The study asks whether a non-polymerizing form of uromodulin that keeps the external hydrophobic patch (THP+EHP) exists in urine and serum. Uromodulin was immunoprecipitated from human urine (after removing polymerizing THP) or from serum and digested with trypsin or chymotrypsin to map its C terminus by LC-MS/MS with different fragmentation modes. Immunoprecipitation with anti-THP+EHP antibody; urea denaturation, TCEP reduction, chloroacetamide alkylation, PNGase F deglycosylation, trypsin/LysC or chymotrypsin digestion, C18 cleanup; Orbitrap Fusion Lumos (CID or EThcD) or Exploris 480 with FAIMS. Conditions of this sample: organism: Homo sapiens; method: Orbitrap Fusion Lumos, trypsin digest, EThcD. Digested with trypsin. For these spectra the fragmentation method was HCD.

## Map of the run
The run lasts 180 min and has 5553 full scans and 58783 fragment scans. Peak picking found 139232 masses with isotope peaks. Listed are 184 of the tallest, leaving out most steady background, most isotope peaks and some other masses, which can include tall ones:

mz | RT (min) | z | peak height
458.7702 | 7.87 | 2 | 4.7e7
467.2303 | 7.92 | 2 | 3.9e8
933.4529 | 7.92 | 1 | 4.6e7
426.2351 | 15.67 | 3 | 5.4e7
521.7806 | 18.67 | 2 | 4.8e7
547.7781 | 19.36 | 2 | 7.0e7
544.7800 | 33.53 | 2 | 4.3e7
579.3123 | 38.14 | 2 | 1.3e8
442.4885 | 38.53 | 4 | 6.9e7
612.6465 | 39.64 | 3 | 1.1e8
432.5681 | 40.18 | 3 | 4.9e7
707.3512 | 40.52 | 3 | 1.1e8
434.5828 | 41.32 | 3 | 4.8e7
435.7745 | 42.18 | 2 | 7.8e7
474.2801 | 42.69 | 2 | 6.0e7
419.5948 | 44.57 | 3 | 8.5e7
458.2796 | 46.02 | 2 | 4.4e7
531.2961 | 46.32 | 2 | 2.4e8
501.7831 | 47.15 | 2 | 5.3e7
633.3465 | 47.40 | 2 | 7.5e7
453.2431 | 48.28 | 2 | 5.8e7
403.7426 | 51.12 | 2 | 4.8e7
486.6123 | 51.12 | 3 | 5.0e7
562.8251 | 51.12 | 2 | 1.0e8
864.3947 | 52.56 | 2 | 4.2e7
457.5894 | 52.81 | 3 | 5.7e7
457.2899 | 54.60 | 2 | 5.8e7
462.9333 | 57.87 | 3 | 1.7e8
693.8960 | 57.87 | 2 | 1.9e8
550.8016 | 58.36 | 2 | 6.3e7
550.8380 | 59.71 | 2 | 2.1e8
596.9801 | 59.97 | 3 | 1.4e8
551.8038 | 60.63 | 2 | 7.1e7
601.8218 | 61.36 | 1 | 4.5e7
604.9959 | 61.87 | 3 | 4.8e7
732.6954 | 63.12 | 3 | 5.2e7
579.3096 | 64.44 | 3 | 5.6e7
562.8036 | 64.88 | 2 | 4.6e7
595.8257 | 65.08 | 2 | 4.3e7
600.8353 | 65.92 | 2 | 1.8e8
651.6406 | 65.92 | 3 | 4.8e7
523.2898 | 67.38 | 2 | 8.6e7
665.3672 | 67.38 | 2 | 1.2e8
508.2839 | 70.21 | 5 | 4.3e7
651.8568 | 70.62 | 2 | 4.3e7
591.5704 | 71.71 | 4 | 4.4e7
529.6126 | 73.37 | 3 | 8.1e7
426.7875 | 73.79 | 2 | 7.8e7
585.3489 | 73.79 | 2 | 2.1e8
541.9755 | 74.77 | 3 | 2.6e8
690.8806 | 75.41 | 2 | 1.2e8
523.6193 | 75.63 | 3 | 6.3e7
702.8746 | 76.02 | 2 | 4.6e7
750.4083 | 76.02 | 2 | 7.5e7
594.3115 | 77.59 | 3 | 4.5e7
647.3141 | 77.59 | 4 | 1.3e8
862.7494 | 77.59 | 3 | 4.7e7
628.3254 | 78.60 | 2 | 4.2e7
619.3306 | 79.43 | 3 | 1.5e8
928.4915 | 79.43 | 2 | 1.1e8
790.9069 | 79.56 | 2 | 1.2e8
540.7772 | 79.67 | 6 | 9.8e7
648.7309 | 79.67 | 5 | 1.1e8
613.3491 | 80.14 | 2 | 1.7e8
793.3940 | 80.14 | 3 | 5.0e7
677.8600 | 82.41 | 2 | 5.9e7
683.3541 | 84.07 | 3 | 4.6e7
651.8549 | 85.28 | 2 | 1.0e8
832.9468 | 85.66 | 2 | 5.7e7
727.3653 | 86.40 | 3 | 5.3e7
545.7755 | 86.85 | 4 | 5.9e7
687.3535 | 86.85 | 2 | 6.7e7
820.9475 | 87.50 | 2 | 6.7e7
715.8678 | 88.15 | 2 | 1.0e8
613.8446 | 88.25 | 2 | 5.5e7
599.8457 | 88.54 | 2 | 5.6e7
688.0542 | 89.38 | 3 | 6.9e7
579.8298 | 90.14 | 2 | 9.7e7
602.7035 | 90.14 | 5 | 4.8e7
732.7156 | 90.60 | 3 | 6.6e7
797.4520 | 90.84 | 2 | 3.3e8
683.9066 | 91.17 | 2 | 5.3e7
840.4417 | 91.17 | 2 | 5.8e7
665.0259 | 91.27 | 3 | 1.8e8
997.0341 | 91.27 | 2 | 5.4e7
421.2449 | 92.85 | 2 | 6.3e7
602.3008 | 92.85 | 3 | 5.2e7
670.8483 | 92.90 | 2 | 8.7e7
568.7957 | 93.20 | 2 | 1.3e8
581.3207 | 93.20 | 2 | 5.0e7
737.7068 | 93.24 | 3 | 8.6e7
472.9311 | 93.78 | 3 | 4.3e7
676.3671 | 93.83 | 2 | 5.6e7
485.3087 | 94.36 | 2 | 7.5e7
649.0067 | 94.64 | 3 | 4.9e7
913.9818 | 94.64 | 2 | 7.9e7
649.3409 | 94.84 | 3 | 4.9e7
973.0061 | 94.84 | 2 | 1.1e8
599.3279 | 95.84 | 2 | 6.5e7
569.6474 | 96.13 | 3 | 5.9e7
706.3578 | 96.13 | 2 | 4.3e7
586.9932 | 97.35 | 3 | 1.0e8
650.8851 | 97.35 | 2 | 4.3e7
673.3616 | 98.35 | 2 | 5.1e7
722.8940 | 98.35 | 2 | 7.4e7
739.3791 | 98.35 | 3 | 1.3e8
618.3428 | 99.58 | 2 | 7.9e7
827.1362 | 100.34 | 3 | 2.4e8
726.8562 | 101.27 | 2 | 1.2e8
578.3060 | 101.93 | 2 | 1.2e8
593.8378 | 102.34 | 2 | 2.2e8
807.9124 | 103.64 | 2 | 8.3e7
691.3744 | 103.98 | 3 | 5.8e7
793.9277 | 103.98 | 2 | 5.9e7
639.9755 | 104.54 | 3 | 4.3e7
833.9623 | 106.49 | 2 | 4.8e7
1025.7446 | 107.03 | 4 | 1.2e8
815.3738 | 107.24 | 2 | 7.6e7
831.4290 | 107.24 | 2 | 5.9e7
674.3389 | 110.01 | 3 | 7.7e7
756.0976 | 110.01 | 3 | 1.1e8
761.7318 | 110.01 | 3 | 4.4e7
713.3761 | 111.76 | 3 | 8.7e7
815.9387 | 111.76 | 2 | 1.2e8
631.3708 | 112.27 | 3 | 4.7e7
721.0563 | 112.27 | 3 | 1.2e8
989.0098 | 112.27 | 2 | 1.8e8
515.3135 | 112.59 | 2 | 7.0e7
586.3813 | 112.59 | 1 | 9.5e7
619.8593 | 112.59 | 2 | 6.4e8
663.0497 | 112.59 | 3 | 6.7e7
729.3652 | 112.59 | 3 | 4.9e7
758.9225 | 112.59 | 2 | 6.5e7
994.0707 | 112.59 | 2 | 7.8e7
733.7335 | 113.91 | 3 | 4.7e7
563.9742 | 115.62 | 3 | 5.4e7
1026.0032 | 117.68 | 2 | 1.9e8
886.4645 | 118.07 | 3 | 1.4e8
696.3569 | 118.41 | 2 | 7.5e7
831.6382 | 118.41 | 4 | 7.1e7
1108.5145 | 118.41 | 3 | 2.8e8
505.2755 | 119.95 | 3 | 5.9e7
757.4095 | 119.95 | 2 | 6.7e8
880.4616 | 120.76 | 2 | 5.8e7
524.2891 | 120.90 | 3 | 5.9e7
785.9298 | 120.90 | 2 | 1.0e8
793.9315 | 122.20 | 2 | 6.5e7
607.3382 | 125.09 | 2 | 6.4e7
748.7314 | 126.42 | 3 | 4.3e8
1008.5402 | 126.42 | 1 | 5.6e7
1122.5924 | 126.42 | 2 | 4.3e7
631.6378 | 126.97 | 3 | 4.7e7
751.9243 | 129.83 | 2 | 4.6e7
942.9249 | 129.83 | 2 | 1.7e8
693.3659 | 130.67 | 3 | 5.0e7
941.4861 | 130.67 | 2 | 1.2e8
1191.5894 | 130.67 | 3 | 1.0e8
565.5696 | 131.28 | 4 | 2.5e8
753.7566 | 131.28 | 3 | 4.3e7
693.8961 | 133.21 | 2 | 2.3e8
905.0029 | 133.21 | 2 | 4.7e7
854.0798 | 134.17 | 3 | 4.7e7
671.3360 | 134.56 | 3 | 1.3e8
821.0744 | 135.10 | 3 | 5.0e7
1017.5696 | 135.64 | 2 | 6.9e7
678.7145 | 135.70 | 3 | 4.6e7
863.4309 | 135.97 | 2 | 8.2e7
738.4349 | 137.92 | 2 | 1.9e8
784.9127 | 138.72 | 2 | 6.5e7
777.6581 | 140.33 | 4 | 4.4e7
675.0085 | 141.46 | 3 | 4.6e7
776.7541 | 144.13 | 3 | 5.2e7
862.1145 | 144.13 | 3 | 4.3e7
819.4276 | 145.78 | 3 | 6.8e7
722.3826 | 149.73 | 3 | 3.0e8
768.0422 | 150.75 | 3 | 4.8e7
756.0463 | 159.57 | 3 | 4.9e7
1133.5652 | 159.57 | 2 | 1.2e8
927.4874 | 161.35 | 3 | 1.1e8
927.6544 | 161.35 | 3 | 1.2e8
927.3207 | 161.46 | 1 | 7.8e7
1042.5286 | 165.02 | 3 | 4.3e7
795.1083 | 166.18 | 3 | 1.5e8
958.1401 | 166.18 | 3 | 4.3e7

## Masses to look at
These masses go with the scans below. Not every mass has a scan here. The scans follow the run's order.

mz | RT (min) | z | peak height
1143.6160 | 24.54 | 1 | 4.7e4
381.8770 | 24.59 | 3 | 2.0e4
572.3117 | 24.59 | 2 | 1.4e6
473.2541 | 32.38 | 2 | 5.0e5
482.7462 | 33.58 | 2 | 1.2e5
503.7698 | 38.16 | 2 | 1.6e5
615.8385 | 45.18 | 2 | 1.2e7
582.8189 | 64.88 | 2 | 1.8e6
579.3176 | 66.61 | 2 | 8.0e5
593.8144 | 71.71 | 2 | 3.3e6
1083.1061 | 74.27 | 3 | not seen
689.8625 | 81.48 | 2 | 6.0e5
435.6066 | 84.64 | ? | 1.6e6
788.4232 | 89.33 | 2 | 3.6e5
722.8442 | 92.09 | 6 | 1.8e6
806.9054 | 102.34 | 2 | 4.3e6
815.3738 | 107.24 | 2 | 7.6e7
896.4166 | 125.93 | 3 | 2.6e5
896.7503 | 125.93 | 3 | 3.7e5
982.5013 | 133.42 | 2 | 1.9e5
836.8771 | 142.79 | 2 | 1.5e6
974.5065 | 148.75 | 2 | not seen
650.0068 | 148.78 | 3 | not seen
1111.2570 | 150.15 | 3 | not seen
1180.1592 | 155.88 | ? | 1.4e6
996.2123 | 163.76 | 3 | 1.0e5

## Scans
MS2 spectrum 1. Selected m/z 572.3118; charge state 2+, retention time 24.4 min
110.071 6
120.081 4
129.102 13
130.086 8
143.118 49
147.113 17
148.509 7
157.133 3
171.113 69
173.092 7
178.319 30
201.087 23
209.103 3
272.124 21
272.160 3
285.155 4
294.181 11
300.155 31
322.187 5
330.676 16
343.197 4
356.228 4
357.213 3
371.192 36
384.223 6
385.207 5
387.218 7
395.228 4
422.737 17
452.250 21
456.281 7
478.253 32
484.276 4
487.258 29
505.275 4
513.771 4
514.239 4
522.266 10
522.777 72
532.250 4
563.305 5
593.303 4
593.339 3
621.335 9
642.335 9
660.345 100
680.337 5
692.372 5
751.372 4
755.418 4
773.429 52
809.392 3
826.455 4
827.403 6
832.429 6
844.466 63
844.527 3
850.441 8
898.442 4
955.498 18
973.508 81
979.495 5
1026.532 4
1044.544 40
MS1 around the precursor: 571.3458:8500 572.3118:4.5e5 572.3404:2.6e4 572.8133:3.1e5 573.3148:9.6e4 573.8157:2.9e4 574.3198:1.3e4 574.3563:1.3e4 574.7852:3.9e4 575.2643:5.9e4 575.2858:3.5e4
Fragment ions:
y1 147.113
y2 294.181
y3 395.228
y4 452.250
y6 660.345
y6 2+ 330.676
y7 773.429
y7 2+ 387.218
y8 844.466
y8 2+ 422.737
y9 973.508
y9 2+ 487.258
y10 1044.544
y10 2+ 522.777
b2 171.113
b3 300.155
b4 371.192
b5 484.276
b6 621.335
b7 692.372
b9 850.441
y1-H2O 129.102
y1-NH3 130.086
y5-H2O 505.275
y6-H2O 642.335
y7-H2O 755.418
y8-H2O 826.455
y9-H2O 955.498
y9-H2O 2+ 478.253
y10-H2O 1026.532
y10-H2O 2+ 513.771
b9-H2O 832.429
b10-H2O 979.495
a2 143.118
a3 272.160
a4 343.197
a5 456.281
a6 593.339
precursor-H2O 2+ 563.305
internal-AE-CO 173.092
internal-AE 201.087
internal-HA 209.103
internal-AEA 272.124
internal-AIH 322.187
internal-AEAI 385.207
imm(H) 110.071
imm(F) 120.081
What it could be: {"VAEAIHAGTFK": "very high"}

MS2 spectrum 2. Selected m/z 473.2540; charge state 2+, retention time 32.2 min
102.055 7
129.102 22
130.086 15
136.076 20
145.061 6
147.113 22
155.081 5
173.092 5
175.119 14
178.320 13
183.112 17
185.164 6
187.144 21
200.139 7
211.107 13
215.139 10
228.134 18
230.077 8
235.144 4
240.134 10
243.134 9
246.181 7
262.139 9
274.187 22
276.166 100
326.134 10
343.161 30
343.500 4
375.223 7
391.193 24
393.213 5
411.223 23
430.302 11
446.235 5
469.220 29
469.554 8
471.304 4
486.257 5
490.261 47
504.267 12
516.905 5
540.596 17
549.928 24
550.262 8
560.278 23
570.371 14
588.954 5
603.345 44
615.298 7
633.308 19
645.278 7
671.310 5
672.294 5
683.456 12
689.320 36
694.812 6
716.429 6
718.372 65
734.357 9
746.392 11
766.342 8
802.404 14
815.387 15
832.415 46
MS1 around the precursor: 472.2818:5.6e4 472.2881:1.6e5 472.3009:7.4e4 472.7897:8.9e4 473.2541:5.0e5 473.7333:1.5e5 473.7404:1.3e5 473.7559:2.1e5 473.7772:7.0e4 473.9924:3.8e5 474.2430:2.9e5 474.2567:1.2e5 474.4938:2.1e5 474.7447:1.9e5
Fragment ions:
y1 175.119
y2 276.166
y3 391.193
y4 490.261
y5 603.345
y6 718.372
y7 832.415
b2 228.134
b3 343.161
y7-NH3 815.387
b2-NH3 211.107
b3-NH3 326.134
a2 200.139
internal-ND 230.077
What it could be: {"LNDLVDTR": "very high"}

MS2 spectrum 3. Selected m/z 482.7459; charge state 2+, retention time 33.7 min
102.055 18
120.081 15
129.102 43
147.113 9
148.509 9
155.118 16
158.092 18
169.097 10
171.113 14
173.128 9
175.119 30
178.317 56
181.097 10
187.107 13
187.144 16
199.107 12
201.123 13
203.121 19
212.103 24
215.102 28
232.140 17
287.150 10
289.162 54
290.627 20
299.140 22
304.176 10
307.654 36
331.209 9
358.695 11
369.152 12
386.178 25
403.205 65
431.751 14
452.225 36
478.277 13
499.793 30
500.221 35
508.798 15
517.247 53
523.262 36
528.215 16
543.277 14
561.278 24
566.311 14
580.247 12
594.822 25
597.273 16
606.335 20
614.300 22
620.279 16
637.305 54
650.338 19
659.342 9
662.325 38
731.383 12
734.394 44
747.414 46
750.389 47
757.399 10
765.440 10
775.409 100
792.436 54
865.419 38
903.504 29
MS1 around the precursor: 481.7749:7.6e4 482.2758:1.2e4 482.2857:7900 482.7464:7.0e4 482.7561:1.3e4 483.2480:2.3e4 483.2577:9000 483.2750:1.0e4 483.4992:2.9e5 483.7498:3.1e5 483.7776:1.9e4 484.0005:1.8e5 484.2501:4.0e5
Fragment ions:
y1 175.119
y2 232.140
y4 452.225
y5 523.262
y6 637.305
y7 750.389
y8 865.419
b2 215.102
y1-NH3 158.092
y6-NH3 620.279
a2 187.107
What it could be: {"VDLNAGYGR": "very high"}
Likely interfering peptide: FRQETIKIDGEPNNGGR/4 at m/z 483.50, with y3 289.162, b2 304.176, y4 403.205, y5 517.247, b4 561.278, y6 614.300, b5 662.325, b6 775.409, b7 903.504

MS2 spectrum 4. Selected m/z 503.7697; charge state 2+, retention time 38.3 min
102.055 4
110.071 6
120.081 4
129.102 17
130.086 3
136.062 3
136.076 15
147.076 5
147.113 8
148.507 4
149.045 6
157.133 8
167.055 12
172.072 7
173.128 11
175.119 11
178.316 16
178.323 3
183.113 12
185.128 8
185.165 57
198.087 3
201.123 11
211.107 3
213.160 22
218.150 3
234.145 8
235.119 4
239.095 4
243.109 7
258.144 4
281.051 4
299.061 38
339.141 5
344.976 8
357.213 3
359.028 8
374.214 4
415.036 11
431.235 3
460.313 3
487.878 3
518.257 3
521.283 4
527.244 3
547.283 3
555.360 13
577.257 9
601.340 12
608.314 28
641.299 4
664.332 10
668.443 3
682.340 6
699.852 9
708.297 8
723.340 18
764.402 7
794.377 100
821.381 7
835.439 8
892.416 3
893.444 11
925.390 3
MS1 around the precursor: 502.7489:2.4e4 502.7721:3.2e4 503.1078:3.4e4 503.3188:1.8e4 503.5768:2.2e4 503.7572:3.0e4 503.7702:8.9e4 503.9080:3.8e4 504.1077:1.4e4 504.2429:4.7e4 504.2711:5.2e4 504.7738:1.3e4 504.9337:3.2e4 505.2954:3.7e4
Fragment ions:
y1 175.119
y3 374.214
y4 521.283
y5 608.314
y6 723.340
y7 794.377
y8 893.444
b2 213.160
a2 185.165
imm(F) 120.081
What it could be: {"LVADSFAQR": "very high"}

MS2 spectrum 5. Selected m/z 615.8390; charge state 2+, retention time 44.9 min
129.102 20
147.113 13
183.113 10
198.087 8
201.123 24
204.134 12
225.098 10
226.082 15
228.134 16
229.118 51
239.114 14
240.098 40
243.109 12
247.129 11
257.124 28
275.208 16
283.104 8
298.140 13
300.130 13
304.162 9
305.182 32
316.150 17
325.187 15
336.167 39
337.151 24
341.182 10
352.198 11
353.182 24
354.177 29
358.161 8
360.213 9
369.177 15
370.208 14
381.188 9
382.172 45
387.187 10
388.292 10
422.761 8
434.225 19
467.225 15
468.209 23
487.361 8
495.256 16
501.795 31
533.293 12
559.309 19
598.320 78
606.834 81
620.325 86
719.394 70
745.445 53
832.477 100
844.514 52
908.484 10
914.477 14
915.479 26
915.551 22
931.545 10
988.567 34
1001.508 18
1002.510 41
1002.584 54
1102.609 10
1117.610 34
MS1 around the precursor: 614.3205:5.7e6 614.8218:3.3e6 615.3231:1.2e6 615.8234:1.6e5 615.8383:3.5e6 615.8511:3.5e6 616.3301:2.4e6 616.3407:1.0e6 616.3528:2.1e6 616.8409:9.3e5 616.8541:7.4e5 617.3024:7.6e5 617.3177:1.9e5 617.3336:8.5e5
Fragment ions:
y1 147.113
y2 204.134
y3 305.182
y4 434.225
y5 533.293
y6 620.325
y7 719.394
y8 832.477
y9 931.545
y10 988.567
y11 1102.609
b2 243.109
b3 300.130
y1-H2O 129.102
b2-H2O 225.098
b2-NH3 226.082
b3-NH3 283.104
b4-H2O 381.188
b4-NH3 382.172
b5-NH3 495.256
b9-H2O 908.484
precursor-H2O 2+ 606.834
What it could be: {"QNGVLVSVETGK": "very high"}
Likely interfering peptide: LDSAVEEVIKK/2 at m/z 615.85, with b2 229.118, y2 275.208, b3 316.150, b4 387.187, y3 388.292, y4 487.361, y6 745.445, y7 844.514, y8 915.551, y9 1002.584, y10 1117.610

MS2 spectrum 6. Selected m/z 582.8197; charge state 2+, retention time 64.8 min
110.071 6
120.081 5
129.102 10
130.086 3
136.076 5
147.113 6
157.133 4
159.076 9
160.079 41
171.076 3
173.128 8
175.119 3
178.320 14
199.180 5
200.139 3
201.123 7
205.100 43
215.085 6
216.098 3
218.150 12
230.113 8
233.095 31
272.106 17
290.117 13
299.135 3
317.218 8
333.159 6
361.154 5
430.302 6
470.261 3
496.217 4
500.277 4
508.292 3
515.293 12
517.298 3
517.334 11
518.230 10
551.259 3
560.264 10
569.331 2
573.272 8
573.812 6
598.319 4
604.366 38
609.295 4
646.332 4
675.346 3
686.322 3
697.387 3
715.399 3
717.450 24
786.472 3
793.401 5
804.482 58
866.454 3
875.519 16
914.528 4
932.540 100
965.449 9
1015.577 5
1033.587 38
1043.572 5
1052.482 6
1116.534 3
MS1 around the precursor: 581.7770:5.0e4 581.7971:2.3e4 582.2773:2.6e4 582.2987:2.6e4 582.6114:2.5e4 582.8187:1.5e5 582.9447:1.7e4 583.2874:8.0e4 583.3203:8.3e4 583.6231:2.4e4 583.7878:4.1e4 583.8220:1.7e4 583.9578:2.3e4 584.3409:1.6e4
Fragment ions:
y1 147.113
y2 218.150
y3 317.218
y4 430.302
y5 517.334
y6 604.366
y7 717.450
y8 804.482
y9 875.519
y10 932.540
y11 1033.587
y11 2+ 517.298
b2 233.095
b3 290.117
b4 361.154
y1-H2O 129.102
y1-NH3 130.086
y2-H2O 200.139
y2-NH3 201.123
y8-H2O 786.472
y10-H2O 914.528
y11-H2O 1015.577
y11-H2O 2+ 508.292
b2-H2O 215.085
b3-H2O 272.106
a2 205.100
a4 333.159
precursor-H2O 2+ 573.812
internal-TG 159.076
internal-GAS 216.098
internal-TGA 230.113
What it could be: {"MTGASLSSLVAK": "very high"}

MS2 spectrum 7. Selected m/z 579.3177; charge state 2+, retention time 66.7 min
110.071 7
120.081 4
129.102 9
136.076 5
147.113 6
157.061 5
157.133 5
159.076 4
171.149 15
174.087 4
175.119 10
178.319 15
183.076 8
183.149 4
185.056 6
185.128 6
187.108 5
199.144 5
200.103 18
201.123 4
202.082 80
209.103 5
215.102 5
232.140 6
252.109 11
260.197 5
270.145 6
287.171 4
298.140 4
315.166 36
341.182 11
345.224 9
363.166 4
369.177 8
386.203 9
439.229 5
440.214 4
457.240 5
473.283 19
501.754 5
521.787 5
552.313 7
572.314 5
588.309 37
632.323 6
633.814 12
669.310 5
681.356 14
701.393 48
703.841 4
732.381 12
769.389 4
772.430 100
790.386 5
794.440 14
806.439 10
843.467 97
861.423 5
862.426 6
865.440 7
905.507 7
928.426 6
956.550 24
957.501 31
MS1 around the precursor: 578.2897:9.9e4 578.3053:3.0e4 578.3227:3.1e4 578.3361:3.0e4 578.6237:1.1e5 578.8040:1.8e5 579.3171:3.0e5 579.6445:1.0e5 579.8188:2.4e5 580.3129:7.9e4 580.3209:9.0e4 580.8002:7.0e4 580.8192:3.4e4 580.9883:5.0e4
Fragment ions:
y1 175.119
y2 232.140
y3 345.224
y4 473.283
y5 588.309
y6 701.393
y7 772.430
y8 843.467
y9 956.550
b2 202.082
b3 315.166
b4 386.203
b5 457.240
b2-NH3 185.056
b3-NH3 298.140
b4-NH3 369.177
b5-H2O 439.229
b5-NH3 440.214
b6-H2O 552.313
a2 174.087
a3 287.171
internal-LA-CO 157.133
internal-LA 185.128
What it could be: {"SNLAALDQLGR": "very high"}
Likely interfering peptide: AQYLELTYR/2 at m/z 578.80, with b2 200.103, b3 363.166, y5 681.356, y6 794.440, y7 957.501

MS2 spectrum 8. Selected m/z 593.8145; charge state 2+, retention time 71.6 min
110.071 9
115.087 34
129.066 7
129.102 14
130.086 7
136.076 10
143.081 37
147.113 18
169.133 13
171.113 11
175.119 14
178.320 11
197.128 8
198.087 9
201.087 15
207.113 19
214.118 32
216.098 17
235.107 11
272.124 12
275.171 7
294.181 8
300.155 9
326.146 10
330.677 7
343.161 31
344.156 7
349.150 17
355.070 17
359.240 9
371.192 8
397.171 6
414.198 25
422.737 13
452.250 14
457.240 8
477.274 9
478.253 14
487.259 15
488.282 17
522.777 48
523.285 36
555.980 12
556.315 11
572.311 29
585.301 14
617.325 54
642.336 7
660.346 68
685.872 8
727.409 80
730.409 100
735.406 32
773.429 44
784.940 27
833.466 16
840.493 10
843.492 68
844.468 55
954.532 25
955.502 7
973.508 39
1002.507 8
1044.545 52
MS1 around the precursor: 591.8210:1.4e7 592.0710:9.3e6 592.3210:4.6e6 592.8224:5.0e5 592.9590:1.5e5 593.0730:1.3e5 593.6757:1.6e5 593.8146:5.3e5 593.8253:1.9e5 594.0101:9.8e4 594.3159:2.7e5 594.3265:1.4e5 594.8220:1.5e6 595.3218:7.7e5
Against scan 1, this peptide measures about 43.01 Da heavier. The peaks in common include that scan's y6 2+, y7, y8, y8 2+, y9, y9 2+, y10 and y10 2+. Shifted by that mass: that scan's b2 to 214.118, b3 to 343.161, b4 to 414.198.
Fragment ions:
y1 147.113
y2 294.181
y4 452.250
y5 523.285
y6 660.346
y6 2+ 330.677
y7 773.429
y8 844.468
y8 2+ 422.737
y9 973.508
y9 2+ 487.259
y10 1044.545
y10 2+ 522.777
b1 143.081
b2 214.118
b3 343.161
b4 414.198
y1-H2O 129.102
y1-NH3 130.086
y6-H2O 642.336
y9-H2O 955.502
y9-H2O 2+ 478.253
a1 115.087
precursor-NH3 2+ 585.301
internal-AG 129.066
internal-AE 201.087
internal-AEA 272.124
imm(H) 110.071
What it could be: {"[Carbamyl]-VAEAIHAGTFK": "high"}

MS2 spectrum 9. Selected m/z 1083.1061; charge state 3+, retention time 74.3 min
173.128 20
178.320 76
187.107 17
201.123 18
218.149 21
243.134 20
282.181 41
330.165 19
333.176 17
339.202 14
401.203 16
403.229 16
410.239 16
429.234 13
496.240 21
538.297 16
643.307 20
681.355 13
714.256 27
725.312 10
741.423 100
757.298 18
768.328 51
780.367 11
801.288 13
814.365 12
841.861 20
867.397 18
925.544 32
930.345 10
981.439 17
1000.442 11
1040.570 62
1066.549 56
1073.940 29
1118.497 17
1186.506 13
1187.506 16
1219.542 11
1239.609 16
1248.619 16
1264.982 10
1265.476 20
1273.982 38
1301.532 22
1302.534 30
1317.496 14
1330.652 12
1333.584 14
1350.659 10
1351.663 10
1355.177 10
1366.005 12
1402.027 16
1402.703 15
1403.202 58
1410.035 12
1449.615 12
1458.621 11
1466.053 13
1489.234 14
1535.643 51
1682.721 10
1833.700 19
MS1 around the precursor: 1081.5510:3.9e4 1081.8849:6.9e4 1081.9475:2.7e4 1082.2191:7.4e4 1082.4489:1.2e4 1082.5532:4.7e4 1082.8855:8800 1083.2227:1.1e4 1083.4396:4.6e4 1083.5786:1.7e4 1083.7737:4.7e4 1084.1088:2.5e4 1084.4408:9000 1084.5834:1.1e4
Fragment ions:
y2 218.149
y3 333.176
y4 496.240
y5 643.307
y6 780.367
y7 867.397
y8 981.439
y9 1118.497
y10 1219.542
y11 1333.584
y13 1535.643
y13 2+ 768.328
y14 1682.721
y14 2+ 841.861
y15 1833.700
y21 2+ 1273.982
y22 2+ 1317.496
y24 2+ 1410.035
b2 187.107
b4 429.234
y2-NH3 201.123
y21-H2O 2+ 1264.982
y21-NH3 2+ 1265.476
y23-NH3 2+ 1366.005
y25-NH3 2+ 1466.053
b3-H2O 282.181
internal-SLE 330.165
internal-SLEA 401.203
internal-PEDEQD 714.256
What it could be: {"VSLEANSPEDEQDC[Trioxidation]FSDNTHNSHFYDAK": "high"}

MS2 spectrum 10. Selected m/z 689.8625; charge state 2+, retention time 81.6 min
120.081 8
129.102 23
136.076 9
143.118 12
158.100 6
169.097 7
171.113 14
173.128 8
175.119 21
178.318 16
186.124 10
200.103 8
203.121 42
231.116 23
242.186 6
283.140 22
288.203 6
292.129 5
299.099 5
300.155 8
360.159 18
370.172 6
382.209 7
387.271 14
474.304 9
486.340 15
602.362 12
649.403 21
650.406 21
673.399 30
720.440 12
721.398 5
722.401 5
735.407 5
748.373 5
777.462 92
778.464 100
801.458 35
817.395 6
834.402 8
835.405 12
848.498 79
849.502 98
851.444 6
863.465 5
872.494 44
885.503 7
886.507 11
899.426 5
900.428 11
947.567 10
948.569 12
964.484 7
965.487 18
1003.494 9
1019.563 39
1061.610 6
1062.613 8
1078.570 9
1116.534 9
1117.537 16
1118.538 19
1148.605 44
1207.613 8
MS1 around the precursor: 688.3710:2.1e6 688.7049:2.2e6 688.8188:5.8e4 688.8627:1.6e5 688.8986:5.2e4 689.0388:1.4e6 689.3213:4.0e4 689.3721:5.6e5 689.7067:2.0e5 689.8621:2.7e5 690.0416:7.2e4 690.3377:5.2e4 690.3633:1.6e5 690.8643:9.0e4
Fragment ions:
y1 175.119
y2 288.203
y3 387.271
y4 474.304
y5 602.362
y6 673.399
y7 801.458
y8 872.494
y9 1019.563
y10 1148.605
b2 231.116
b3 360.159
a2 203.121
imm(F) 120.081
What it could be: {"MVEFAQAQSVLR": "very high"}
Likely interfering peptide: LKESTGMSPANVAGAYVIVR/3 at m/z 688.37, with b2 242.186, y4 486.340, y5 649.403, y6 720.440, y7 777.462, b8 834.402, y8 848.498, y9 947.567, y10 1061.610, b11 1116.534

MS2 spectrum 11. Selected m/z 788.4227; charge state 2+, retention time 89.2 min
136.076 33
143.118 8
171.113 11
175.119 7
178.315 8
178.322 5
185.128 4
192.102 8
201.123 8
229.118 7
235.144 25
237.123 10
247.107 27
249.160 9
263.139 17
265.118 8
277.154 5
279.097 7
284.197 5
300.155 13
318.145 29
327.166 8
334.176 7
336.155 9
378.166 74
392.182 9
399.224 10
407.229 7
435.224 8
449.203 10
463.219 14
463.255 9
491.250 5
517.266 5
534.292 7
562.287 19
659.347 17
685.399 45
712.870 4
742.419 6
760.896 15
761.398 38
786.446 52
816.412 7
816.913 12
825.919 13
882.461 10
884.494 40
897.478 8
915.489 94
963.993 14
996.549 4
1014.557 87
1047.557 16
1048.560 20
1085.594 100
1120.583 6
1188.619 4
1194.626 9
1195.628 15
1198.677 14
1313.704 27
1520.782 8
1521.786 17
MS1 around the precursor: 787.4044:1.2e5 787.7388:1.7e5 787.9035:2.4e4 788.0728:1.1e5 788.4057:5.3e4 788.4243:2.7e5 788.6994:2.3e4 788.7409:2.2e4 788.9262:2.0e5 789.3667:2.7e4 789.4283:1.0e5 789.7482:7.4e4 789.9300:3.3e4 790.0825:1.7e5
Fragment ions:
y1 175.119
y6 685.399
y7 786.446
y8 915.489
y9 1014.557
y10 1085.594
y11 1198.677
y12 1313.704
b2 263.139
b3 378.166
b4 491.250
b5 562.287
y8-H2O 897.478
y9-H2O 996.549
y10-H2O 2+ 534.292
a2 235.144
a4 463.255
internal-AV-CO 143.118
internal-AV 171.113
internal-IA 185.128
internal-DI-CO 201.123
internal-DI 229.118
internal-YD 279.097
internal-IAV 284.197
internal-DIA 300.155
internal-YDI 392.182
internal-DIAV 399.224
internal-YDIA 463.219
imm(Y) 136.076
What it could be: {"VYDIAVETPLQTAR": "very high"}
Likely interfering peptide: YTAVYIEPTQFYPKPQATSR/3 at m/z 787.40, with b2 265.118, b3 336.155, b4 435.224, y6 659.347, y8 884.494, y9 1047.557, y10 1194.626, y13 1520.782

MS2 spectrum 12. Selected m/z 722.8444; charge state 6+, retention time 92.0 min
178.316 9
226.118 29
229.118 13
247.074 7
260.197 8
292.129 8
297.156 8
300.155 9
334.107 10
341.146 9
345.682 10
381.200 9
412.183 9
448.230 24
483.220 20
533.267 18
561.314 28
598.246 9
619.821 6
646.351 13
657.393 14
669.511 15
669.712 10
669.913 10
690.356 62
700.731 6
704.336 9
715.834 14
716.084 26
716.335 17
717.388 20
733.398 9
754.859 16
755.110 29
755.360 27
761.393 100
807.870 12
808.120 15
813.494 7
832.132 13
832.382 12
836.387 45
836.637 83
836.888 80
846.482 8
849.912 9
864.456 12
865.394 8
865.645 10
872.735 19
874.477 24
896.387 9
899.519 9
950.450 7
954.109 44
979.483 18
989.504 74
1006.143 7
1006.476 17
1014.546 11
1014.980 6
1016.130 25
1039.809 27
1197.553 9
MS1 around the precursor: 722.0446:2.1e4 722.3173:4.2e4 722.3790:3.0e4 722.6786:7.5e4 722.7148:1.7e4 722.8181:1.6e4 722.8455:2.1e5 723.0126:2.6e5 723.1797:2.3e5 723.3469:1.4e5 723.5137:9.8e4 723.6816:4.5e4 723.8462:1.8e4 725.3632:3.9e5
Fragment ions:
y2 260.197
y6 657.393
y8 899.519
y9 1014.546
y11 2+ 619.821
y17 2+ 950.450
y23 3+ 872.735
y25 3+ 954.109
y27 3+ 1016.130
y28 3+ 1039.809
b3 448.230
b4 561.314
b5 690.356
b5 2+ 345.682
b6 761.393
b6 2+ 381.200
b7 874.477
b8 989.504
b15-NH3 2+ 849.912
b18-H2O 2+ 1006.476
a6 733.398
a7 846.482
internal-PQ 226.118
internal-ID 229.118
internal-YQ 292.129
internal-PQA 297.156
internal-AID 300.155
internal-DPQ 341.146
internal-DPQA 412.183
internal-PQAGE 483.220
What it could be: {"RYQLEAIDPQAGEPFNAEHHQAMAMQESHDLEPNSVIK isolated at M+1": "high"}

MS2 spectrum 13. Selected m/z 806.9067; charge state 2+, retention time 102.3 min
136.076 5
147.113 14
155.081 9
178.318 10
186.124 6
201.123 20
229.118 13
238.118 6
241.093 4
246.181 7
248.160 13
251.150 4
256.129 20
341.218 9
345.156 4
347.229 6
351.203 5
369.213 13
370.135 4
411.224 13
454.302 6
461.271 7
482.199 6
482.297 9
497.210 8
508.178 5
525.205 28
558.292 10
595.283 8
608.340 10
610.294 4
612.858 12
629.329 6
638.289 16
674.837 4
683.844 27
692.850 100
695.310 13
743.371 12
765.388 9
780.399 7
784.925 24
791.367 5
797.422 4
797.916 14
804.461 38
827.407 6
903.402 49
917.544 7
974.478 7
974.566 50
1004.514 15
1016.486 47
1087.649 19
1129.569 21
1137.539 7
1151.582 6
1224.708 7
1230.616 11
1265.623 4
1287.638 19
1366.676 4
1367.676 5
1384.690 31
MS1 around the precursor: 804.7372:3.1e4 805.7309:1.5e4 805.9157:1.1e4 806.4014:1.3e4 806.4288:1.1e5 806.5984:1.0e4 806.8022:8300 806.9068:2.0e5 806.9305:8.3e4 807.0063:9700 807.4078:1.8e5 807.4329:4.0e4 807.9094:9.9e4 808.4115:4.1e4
Fragment ions:
y1 147.113
y2 248.160
y3 411.224
y4 558.292
y5 629.329
y6 743.371
y7 903.402
y8 1016.486
y9 1129.569
y10 1230.616
y11 1287.638
y12 1384.690
y12 2+ 692.850
b2 229.118
y12-H2O 1366.676
y12-NH3 1367.676
y12-H2O 2+ 683.844
a2 201.123
internal-PG 155.081
internal-PGT-H2O 238.118
internal-PGT 256.129
internal-PGTL 369.213
internal-PGTLL 482.297
imm(Y) 136.076
What it could be: {"VQ[Deamidated]PGTLLC[Carbamidomethyl]NAFYTK": "high"}

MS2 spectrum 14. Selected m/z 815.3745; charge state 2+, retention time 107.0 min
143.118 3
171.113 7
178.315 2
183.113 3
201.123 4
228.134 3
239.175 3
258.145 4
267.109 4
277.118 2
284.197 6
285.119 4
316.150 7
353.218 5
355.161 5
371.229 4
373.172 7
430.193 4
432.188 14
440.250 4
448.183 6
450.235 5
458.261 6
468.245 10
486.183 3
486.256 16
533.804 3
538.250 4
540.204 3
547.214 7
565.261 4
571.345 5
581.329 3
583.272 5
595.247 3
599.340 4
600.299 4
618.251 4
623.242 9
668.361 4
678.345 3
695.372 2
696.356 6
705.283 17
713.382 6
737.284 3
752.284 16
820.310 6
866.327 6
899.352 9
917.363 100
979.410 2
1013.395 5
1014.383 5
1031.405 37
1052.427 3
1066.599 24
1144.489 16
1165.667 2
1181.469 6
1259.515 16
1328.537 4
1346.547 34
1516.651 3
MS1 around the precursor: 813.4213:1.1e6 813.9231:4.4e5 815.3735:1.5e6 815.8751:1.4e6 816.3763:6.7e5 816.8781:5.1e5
Fragment ions:
y3 432.188
y4 547.214
y5 618.251
y6 705.283
y7 820.310
y8 917.363
y9 1031.405
y10 1144.489
y11 1259.515
y12 1346.547
y14 1516.651
b2 171.113
b3 284.197
b4 371.229
b5 486.256
b6 599.340
b7 713.382
y2-H2O 277.118
y8-H2O 899.352
y9-H2O 1013.395
y9-NH3 1014.383
y12-H2O 1328.537
b4-H2O 353.218
b5-H2O 468.245
b6-H2O 581.329
b7-H2O 695.372
b7-NH3 696.356
a2 143.118
a5 458.261
a6 571.345
internal-IS-H2O 183.113
internal-IS 201.123
internal-LN 228.134
internal-GIS 258.145
internal-HE 267.109
internal-ISD 316.150
internal-GISD 373.172
internal-SDLN 430.193
internal-PDSAD 486.183
internal-PDSADH 623.242
What it could be: {"LGISDLNPDSADHEF": "very high"}

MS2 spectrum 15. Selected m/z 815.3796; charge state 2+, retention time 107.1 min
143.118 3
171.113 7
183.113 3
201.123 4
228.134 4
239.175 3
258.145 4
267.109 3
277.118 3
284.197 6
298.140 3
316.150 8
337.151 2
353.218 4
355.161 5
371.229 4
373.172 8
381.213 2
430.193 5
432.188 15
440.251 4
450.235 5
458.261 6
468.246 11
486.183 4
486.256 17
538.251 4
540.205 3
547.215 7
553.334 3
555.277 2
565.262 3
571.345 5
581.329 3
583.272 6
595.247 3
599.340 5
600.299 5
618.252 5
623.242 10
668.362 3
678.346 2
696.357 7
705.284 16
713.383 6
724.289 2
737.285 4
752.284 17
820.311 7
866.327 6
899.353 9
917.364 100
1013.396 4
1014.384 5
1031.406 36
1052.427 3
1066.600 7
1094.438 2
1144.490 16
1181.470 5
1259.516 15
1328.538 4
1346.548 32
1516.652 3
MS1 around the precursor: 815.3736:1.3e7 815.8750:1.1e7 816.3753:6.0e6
The same precursor as scan 14 and at about the same time. The peaks in common include scan 14's y6, y7, y8, y9, y10, y11, y12 and y14.
Fragment ions:
y3 432.188
y4 547.215
y5 618.252
y6 705.284
y7 820.311
y8 917.364
y9 1031.406
y10 1144.490
y11 1259.516
y12 1346.548
y14 1516.652
b2 171.113
b3 284.197
b4 371.229
b5 486.256
b6 599.340
b7 713.383
y2-H2O 277.118
y8-H2O 899.353
y9-H2O 1013.396
y9-NH3 1014.384
y12-H2O 1328.538
b4-H2O 353.218
b5-H2O 468.246
b6-H2O 581.329
b7-NH3 696.357
a2 143.118
a5 458.261
a6 571.345
internal-IS-H2O 183.113
internal-IS 201.123
internal-LN 228.134
internal-GIS 258.145
internal-HE 267.109
internal-ISD-H2O 298.140
internal-ISD 316.150
internal-GISD 373.172
internal-SDLN 430.193
internal-PDSAD 486.183
internal-PDSADH 623.242
What it could be: {"LGISDLNPDSADHEF": "high"}

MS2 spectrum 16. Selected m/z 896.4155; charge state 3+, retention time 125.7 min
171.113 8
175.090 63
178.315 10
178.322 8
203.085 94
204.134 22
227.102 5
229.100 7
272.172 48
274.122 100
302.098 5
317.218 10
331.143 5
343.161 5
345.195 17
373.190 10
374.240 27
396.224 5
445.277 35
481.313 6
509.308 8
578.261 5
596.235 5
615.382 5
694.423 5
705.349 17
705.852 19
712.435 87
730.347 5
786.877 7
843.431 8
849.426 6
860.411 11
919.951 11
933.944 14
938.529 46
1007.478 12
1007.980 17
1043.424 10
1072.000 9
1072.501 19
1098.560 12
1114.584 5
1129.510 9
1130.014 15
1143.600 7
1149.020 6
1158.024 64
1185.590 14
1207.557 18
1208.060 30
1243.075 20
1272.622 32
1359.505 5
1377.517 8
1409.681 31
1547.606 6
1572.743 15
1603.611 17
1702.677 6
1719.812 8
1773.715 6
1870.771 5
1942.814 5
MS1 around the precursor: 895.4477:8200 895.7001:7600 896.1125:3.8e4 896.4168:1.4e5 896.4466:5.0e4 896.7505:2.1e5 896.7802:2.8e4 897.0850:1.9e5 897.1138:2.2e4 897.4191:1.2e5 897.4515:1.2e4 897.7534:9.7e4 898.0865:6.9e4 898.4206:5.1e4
Fragment ions:
y2 204.134
y3 317.218
y4 374.240
y5 445.277
y7 615.382
y8 712.435
y10 938.529
y11 1098.560
y12 1185.590
y13 1272.622
y14 1409.681
y14 2+ 705.349
y15 1572.743
y15 2+ 786.877
y16 1719.812
y16 2+ 860.411
y17 2+ 933.944
y18 2+ 1007.478
y19 2+ 1072.000
y20 2+ 1129.510
y21 2+ 1158.024
y22 2+ 1207.557
y23 2+ 1243.075
b2 203.085
b3 274.122
b4 373.190
y21-H2O 2+ 1149.020
a2 175.090
a4 345.195
internal-AV 171.113
internal-PE 227.102
internal-GDE 302.098
internal-AVGD 343.161
internal-PGIAG 396.224
internal-PGIAGI 509.308
y14 2+ isotope 705.852
y18 2+ isotope 1007.980
y19 2+ isotope 1072.501
y20 2+ isotope 1130.014
y22 2+ isotope 1208.060
What it could be: {"AMAVGDEFFFYHSSC[Carbamidomethyl]PEPGIAGIGK": "very high"}

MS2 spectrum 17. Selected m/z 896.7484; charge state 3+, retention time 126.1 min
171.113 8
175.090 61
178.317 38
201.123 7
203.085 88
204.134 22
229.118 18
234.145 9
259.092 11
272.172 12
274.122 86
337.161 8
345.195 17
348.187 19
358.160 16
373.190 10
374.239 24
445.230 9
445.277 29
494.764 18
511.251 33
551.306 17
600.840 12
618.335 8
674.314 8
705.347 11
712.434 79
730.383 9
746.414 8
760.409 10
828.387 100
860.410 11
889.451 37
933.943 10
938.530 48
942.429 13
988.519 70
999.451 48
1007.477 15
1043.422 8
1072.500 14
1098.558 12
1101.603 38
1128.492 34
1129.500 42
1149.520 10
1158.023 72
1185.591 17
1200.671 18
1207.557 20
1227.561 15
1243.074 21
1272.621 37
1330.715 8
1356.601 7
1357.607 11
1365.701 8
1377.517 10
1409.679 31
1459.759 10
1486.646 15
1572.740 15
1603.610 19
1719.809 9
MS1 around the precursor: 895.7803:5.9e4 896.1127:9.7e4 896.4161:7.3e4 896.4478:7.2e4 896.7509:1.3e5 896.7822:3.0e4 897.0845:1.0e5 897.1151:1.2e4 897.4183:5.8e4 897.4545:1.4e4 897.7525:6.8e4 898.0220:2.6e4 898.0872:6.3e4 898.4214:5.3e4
Fragment ions:
y2 204.134
y4 374.239
y5 445.277
y8 712.434
y10 938.530
y11 1098.558
y12 1185.591
y13 1272.621
y14 1409.679
y14 2+ 705.347
y15 1572.740
y16 1719.809
y16 2+ 860.410
y17 2+ 933.943
y18 2+ 1007.477
y21 2+ 1158.023
y22 2+ 1207.557
y23 2+ 1243.074
b2 203.085
b3 274.122
b4 373.190
a2 175.090
a4 345.195
internal-AV 171.113
What it could be: {"AMAVGDEFFFYHSSC[Carbamidomethyl]PEPGIAGIGK isolated at M+1": "very high"}

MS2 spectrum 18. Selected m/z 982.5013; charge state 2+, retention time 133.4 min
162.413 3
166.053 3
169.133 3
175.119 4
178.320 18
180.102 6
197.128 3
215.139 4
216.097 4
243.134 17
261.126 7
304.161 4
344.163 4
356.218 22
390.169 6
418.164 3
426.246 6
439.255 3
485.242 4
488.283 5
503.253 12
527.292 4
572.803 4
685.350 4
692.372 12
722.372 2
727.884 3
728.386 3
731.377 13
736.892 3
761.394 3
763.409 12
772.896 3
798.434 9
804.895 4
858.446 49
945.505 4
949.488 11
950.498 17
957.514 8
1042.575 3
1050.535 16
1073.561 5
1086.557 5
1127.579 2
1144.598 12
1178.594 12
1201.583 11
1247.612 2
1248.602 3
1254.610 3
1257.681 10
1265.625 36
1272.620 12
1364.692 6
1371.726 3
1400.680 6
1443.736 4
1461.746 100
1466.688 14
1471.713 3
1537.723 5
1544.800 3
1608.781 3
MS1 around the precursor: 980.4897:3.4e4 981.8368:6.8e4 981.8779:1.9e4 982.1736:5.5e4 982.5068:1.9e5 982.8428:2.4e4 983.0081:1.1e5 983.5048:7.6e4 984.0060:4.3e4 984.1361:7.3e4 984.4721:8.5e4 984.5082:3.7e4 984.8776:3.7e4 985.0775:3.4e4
Fragment ions:
y1 175.119
y2 304.161
y4 488.283
y6 692.372
y7 763.409
y8 949.488
y9 1050.535
y10 1178.594
y11 1265.625
y12 1364.692
y13 1461.746
y13 2+ 731.377
y14 1608.781
y14 2+ 804.895
b2 243.134
b3 356.218
b4 503.253
b10 1201.583
b11 1272.620
y11-H2O 1247.612
y11-NH3 1248.602
y13-H2O 1443.736
y13-H2O 2+ 722.372
y14-CH4SO 2+ 772.896
b4-CH4SO 439.255
b4-H2O 485.242
b11-H2O 1254.610
a2 215.139
precursor-CH4SO 2+ 950.498
internal-PV-CO 169.133
internal-PV 197.128
internal-SQ 216.097
internal-LM[Oxidation] 261.126
internal-M[Oxidation]PV 344.163
internal-ELM[Oxidation] 390.169
What it could be: {"LELM[Oxidation]PVSQTWAGFAIER": "very high"}
Likely interfering peptide: KGEQLEIFQAINTAQADEVPSFTPGPR/3 at m/z 981.83, with y4 426.246, y5 527.292, b6 685.350, y7 761.394, b7 798.434, y8 858.446, b8 945.505, y9 957.514, b9 1073.561, y10 1086.557, b10 1144.598, b11 1257.681, b12 1371.726, y13 1400.680, y14 1471.713

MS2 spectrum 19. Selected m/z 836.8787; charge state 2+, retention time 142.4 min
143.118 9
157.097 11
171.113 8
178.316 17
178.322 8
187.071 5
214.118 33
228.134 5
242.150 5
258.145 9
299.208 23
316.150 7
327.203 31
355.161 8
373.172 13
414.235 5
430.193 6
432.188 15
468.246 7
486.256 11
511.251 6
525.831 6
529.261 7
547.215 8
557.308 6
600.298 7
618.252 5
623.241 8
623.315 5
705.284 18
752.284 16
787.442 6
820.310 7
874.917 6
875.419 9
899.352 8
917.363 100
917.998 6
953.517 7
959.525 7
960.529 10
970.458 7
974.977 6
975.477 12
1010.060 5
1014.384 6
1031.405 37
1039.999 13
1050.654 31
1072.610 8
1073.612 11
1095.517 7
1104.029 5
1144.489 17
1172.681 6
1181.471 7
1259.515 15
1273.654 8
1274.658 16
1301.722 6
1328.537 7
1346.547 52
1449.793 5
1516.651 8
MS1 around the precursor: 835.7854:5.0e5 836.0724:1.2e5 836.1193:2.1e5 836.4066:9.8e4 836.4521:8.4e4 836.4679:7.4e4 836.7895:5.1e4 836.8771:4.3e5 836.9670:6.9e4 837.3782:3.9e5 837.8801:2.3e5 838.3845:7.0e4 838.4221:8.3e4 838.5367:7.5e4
Relative to scan 15, this peptide measures about 43.00 Da heavier. The peaks in common include that scan's y6, y7, y8, y9, y10, y11, y12 and y14. Moved by the same mass: scan 15's b3 to 327.203, b4 to 414.235, b5 to 529.261.
Fragment ions:
y3 432.188
y4 547.215
y5 618.252
y6 705.284
y7 820.310
y8 917.363
y9 1031.405
y10 1144.489
y11 1259.515
y12 1346.547
y14 1516.651
b1 157.097
b2 214.118
b3 327.203
b4 414.235
b5 529.261
y8-H2O 899.352
y9-NH3 1014.384
y12-H2O 1328.537
b5-H2O 511.251
a3 299.208
internal-GI-CO 143.118
internal-GI 171.113
internal-AD 187.071
internal-LN 228.134
internal-GIS 258.145
internal-ISD 316.150
internal-GISD 373.172
internal-SDLN 430.193
internal-PDSADH 623.241
What it could be: {"[Carbamyl]-LGISDLNPDSADHEF": "high"}

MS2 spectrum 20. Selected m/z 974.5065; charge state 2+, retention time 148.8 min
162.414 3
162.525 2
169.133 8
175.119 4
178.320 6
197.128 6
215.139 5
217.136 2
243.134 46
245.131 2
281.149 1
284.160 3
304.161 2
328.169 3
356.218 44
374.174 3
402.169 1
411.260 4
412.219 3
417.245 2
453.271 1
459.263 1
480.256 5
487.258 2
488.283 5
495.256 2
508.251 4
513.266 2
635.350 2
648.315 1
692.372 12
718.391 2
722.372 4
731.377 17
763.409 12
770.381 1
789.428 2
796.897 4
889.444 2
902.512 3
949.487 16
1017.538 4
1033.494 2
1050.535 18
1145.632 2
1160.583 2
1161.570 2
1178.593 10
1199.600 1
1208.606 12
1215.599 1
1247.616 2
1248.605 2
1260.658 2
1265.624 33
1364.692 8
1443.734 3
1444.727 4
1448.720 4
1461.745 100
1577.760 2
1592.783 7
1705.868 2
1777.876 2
Relative to scan 18, this peptide measures about 15.99 Da lighter. Recurring here: that scan's y7, y8, y9, y10, y11, y12, y13 and y13 2+. Shifted by that mass, divided by the ion's charge: scan 18's b4 to 487.258, y14 to 1592.783, y14 2+ to 796.897.
Fragment ions:
y1 175.119
y2 304.161
y3 417.245
y4 488.283
y5 635.350
y6 692.372
y7 763.409
y8 949.487
y9 1050.535
y10 1178.593
y11 1265.624
y12 1364.692
y13 1461.745
y13 2+ 731.377
y14 1592.783
y14 2+ 796.897
y15 1705.868
b2 243.134
b3 356.218
b4 487.258
y10-H2O 1160.583
y10-NH3 1161.570
y11-H2O 1247.616
y11-NH3 1248.605
y13-H2O 1443.734
y13-NH3 1444.727
y13-H2O 2+ 722.372
a2 215.139
a4 459.263
internal-PV-CO 169.133
internal-PV 197.128
internal-LM-CO 217.136
internal-LM 245.131
internal-PVS 284.160
internal-MPV 328.169
internal-ELM 374.174
internal-PVSQ 412.219
internal-PVSQT 513.266
What it could be: {"LELMPVSQTWAGFAIER": "very high"}
Likely interfering peptide: LADAHPAEDLLSLEGMDKDLAMELAVR/3 at m/z 975.16, with b5 508.251, y6 718.391, y7 789.428, y8 902.512, y9 1017.538, b10 1033.494, y10 1145.632, y11 1260.658, y13 1448.720, y14 1577.760, y16 1777.876

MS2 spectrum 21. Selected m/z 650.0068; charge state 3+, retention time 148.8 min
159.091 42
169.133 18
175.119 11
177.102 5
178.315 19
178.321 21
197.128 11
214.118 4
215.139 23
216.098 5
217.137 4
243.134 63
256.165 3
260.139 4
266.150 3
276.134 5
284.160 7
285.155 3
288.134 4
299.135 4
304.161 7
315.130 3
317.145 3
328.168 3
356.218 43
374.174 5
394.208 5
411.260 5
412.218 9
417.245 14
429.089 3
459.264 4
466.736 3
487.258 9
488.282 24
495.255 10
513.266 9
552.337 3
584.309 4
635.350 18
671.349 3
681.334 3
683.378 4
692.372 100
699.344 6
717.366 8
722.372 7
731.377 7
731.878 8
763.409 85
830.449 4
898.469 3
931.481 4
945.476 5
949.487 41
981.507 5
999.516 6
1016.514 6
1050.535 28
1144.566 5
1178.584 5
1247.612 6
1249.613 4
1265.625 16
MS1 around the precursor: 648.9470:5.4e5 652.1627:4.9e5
Same neutral mass as scan 20, in a different charge state and at about the same time. Shared peaks include that scan's y5, y6, y7, y8, y9, y10, y11 and y13 2+.
Fragment ions:
y1 175.119
y2 304.161
y3 417.245
y4 488.282
y5 635.350
y6 692.372
y7 763.409
y8 949.487
y9 1050.535
y10 1178.584
y11 1265.625
y13 2+ 731.377
b2 243.134
b3 356.218
b4 487.258
b5 584.309
b6 683.378
b8 898.469
b9 999.516
y8-H2O 931.481
y8-NH3 2+ 466.736
y11-H2O 1247.612
y13-H2O 2+ 722.372
b9-H2O 981.507
a2 215.139
a4 459.264
internal-PV-CO 169.133
internal-PV 197.128
internal-SQ 216.098
internal-TW-CO 260.139
internal-PVS-H2O 266.150
internal-AGF 276.134
internal-PVS 284.160
internal-TW 288.134
internal-SQT-H2O 299.135
internal-SQT 317.145
internal-MPV 328.168
internal-ELM 374.174
internal-PVSQ 412.218
internal-PVSQT 513.266
internal-PVSQTW 699.344
imm(W) 159.091
y13 2+ isotope 731.878
What it could be: {"LELMPVSQTWAGFAIER": "very high"}

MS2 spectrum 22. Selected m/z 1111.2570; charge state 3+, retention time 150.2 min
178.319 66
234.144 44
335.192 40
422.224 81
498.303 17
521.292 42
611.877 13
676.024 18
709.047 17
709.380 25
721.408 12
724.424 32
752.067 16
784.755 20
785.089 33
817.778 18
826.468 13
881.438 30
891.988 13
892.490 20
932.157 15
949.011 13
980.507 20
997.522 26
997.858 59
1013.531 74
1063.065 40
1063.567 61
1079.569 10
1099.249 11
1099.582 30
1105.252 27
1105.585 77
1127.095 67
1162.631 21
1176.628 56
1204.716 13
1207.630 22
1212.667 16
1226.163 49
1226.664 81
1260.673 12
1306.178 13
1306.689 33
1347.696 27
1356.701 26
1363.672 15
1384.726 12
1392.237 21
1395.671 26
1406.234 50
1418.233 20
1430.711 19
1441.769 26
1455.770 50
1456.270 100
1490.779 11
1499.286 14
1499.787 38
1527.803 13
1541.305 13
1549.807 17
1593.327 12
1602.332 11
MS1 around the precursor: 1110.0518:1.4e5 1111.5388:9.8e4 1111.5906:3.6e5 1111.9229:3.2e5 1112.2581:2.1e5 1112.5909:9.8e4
Fragment ions:
y2 234.144
y3 335.192
y4 422.224
y5 521.292
y7 721.408
y8 881.438
y9 980.507
y10 1079.569
y11 1207.630
y26 3+ 997.522
b4 498.303
b12 2+ 724.424
b14 2+ 826.468
b15 2+ 891.988
b16 2+ 949.011
b17 2+ 1013.531
b18 2+ 1063.065
b19 2+ 1127.095
b20 2+ 1176.628
b21 2+ 1226.163
b22 2+ 1306.178
b23 2+ 1356.701
b24 2+ 1406.234
b25 2+ 1455.770
b26 2+ 1499.286
b28 2+ 1593.327
b10-NH3 1204.716
b23-H2O 2+ 1347.696
b26-NH3 2+ 1490.779
b27-NH3 2+ 1541.305
precursor-H2O 3+ 1105.252
precursor-NH3 3+ 1105.585
b15 2+ isotope 892.490
y26 3+ isotope 997.858
b18 2+ isotope 1063.567
b21 2+ isotope 1226.664
b22 2+ isotope 1306.689
b25 2+ isotope 1456.270
b26 2+ isotope 1499.787
What it could be: {"LIDRPIRPLFPEGFMNEVQVVC[Carbamidomethyl]TVVSTSK": "very high"}

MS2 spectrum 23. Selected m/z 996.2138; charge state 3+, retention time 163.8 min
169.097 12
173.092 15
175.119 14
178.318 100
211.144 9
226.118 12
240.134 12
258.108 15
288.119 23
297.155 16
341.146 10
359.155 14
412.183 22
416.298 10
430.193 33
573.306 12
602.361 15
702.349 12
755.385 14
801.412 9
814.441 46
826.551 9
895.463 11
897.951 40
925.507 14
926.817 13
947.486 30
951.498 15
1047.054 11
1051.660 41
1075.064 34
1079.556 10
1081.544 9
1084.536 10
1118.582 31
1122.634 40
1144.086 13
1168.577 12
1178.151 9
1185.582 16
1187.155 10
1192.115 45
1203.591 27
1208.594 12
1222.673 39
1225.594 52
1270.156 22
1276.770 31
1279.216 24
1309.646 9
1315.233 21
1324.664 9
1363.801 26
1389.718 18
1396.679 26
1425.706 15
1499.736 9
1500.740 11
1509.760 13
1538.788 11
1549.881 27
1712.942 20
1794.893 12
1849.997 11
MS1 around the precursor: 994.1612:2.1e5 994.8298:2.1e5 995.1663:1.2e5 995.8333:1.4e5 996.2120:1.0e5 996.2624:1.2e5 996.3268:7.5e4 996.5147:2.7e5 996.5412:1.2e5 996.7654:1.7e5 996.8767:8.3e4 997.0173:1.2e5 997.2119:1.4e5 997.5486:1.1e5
Fragment ions:
y1 175.119
y8 826.551
y10 1051.660
y12 1276.770
y13 1363.801
y14 1549.881
y15 1712.942
y16 1849.997
y16 2+ 925.507
y20 2+ 1122.634
y21 2+ 1187.155
y22 2+ 1222.673
y23 2+ 1279.216
b2 173.092
b3 288.119
b4 359.155
b5 430.193
y21-H2O 2+ 1178.151
b4-H2O 341.146
b5-H2O 412.183
internal-ADA 258.108
What it could be: {"TADAAIAEPLLAHYWSPQPQLALGLALR": "very high"}
Likely interfering peptide: LSMAGLEVDSVTPAAGVFSGVVVGEVLSTEQHPDADKLR/4 at m/z 996.01, with y3 416.298, b6 573.306, y5 602.361, b7 702.349, b8 801.412, y7 814.441, y8 951.498, y9 1079.556, b12 1203.591, y10 1208.594, y11 1309.646, y12 1396.679, b16 1499.736, y13 1509.760, y16 1794.893

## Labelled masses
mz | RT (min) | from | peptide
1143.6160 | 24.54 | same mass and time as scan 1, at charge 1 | VAEAIHAGTFK
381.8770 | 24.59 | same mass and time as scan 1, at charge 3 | VAEAIHAGTFK
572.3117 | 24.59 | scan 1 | VAEAIHAGTFK
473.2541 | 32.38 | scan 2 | LNDLVDTR
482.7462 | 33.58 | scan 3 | VDLNAGYGR
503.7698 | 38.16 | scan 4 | LVADSFAQR
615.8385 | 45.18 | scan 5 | QNGVLVSVETGK
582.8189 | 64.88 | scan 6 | MTGASLSSLVAK
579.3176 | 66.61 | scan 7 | SNLAALDQLGR
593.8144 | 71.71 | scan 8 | [Carbamyl]-VAEAIHAGTFK
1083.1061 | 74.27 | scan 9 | VSLEANSPEDEQDC[Trioxidation]FSDNTHNSHFYDAK
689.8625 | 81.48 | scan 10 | MVEFAQAQSVLR
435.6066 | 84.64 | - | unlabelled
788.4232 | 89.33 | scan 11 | VYDIAVETPLQTAR
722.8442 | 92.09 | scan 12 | RYQLEAIDPQAGEPFNAEHHQAMAMQESHDLEPNSVIK isolated at M+1
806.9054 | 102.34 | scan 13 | VQ[Deamidated]PGTLLC[Carbamidomethyl]NAFYTK
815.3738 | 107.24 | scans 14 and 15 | LGISDLNPDSADHEF
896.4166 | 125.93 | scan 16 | AMAVGDEFFFYHSSC[Carbamidomethyl]PEPGIAGIGK
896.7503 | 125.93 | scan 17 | AMAVGDEFFFYHSSC[Carbamidomethyl]PEPGIAGIGK isolated at M+1
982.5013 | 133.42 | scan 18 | LELM[Oxidation]PVSQTWAGFAIER
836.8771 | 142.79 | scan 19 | [Carbamyl]-LGISDLNPDSADHEF
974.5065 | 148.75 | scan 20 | LELMPVSQTWAGFAIER
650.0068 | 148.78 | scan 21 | LELMPVSQTWAGFAIER
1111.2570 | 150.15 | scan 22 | LIDRPIRPLFPEGFMNEVQVVC[Carbamidomethyl]TVVSTSK
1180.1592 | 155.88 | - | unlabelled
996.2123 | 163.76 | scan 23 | TADAAIAEPLLAHYWSPQPQLALGLALR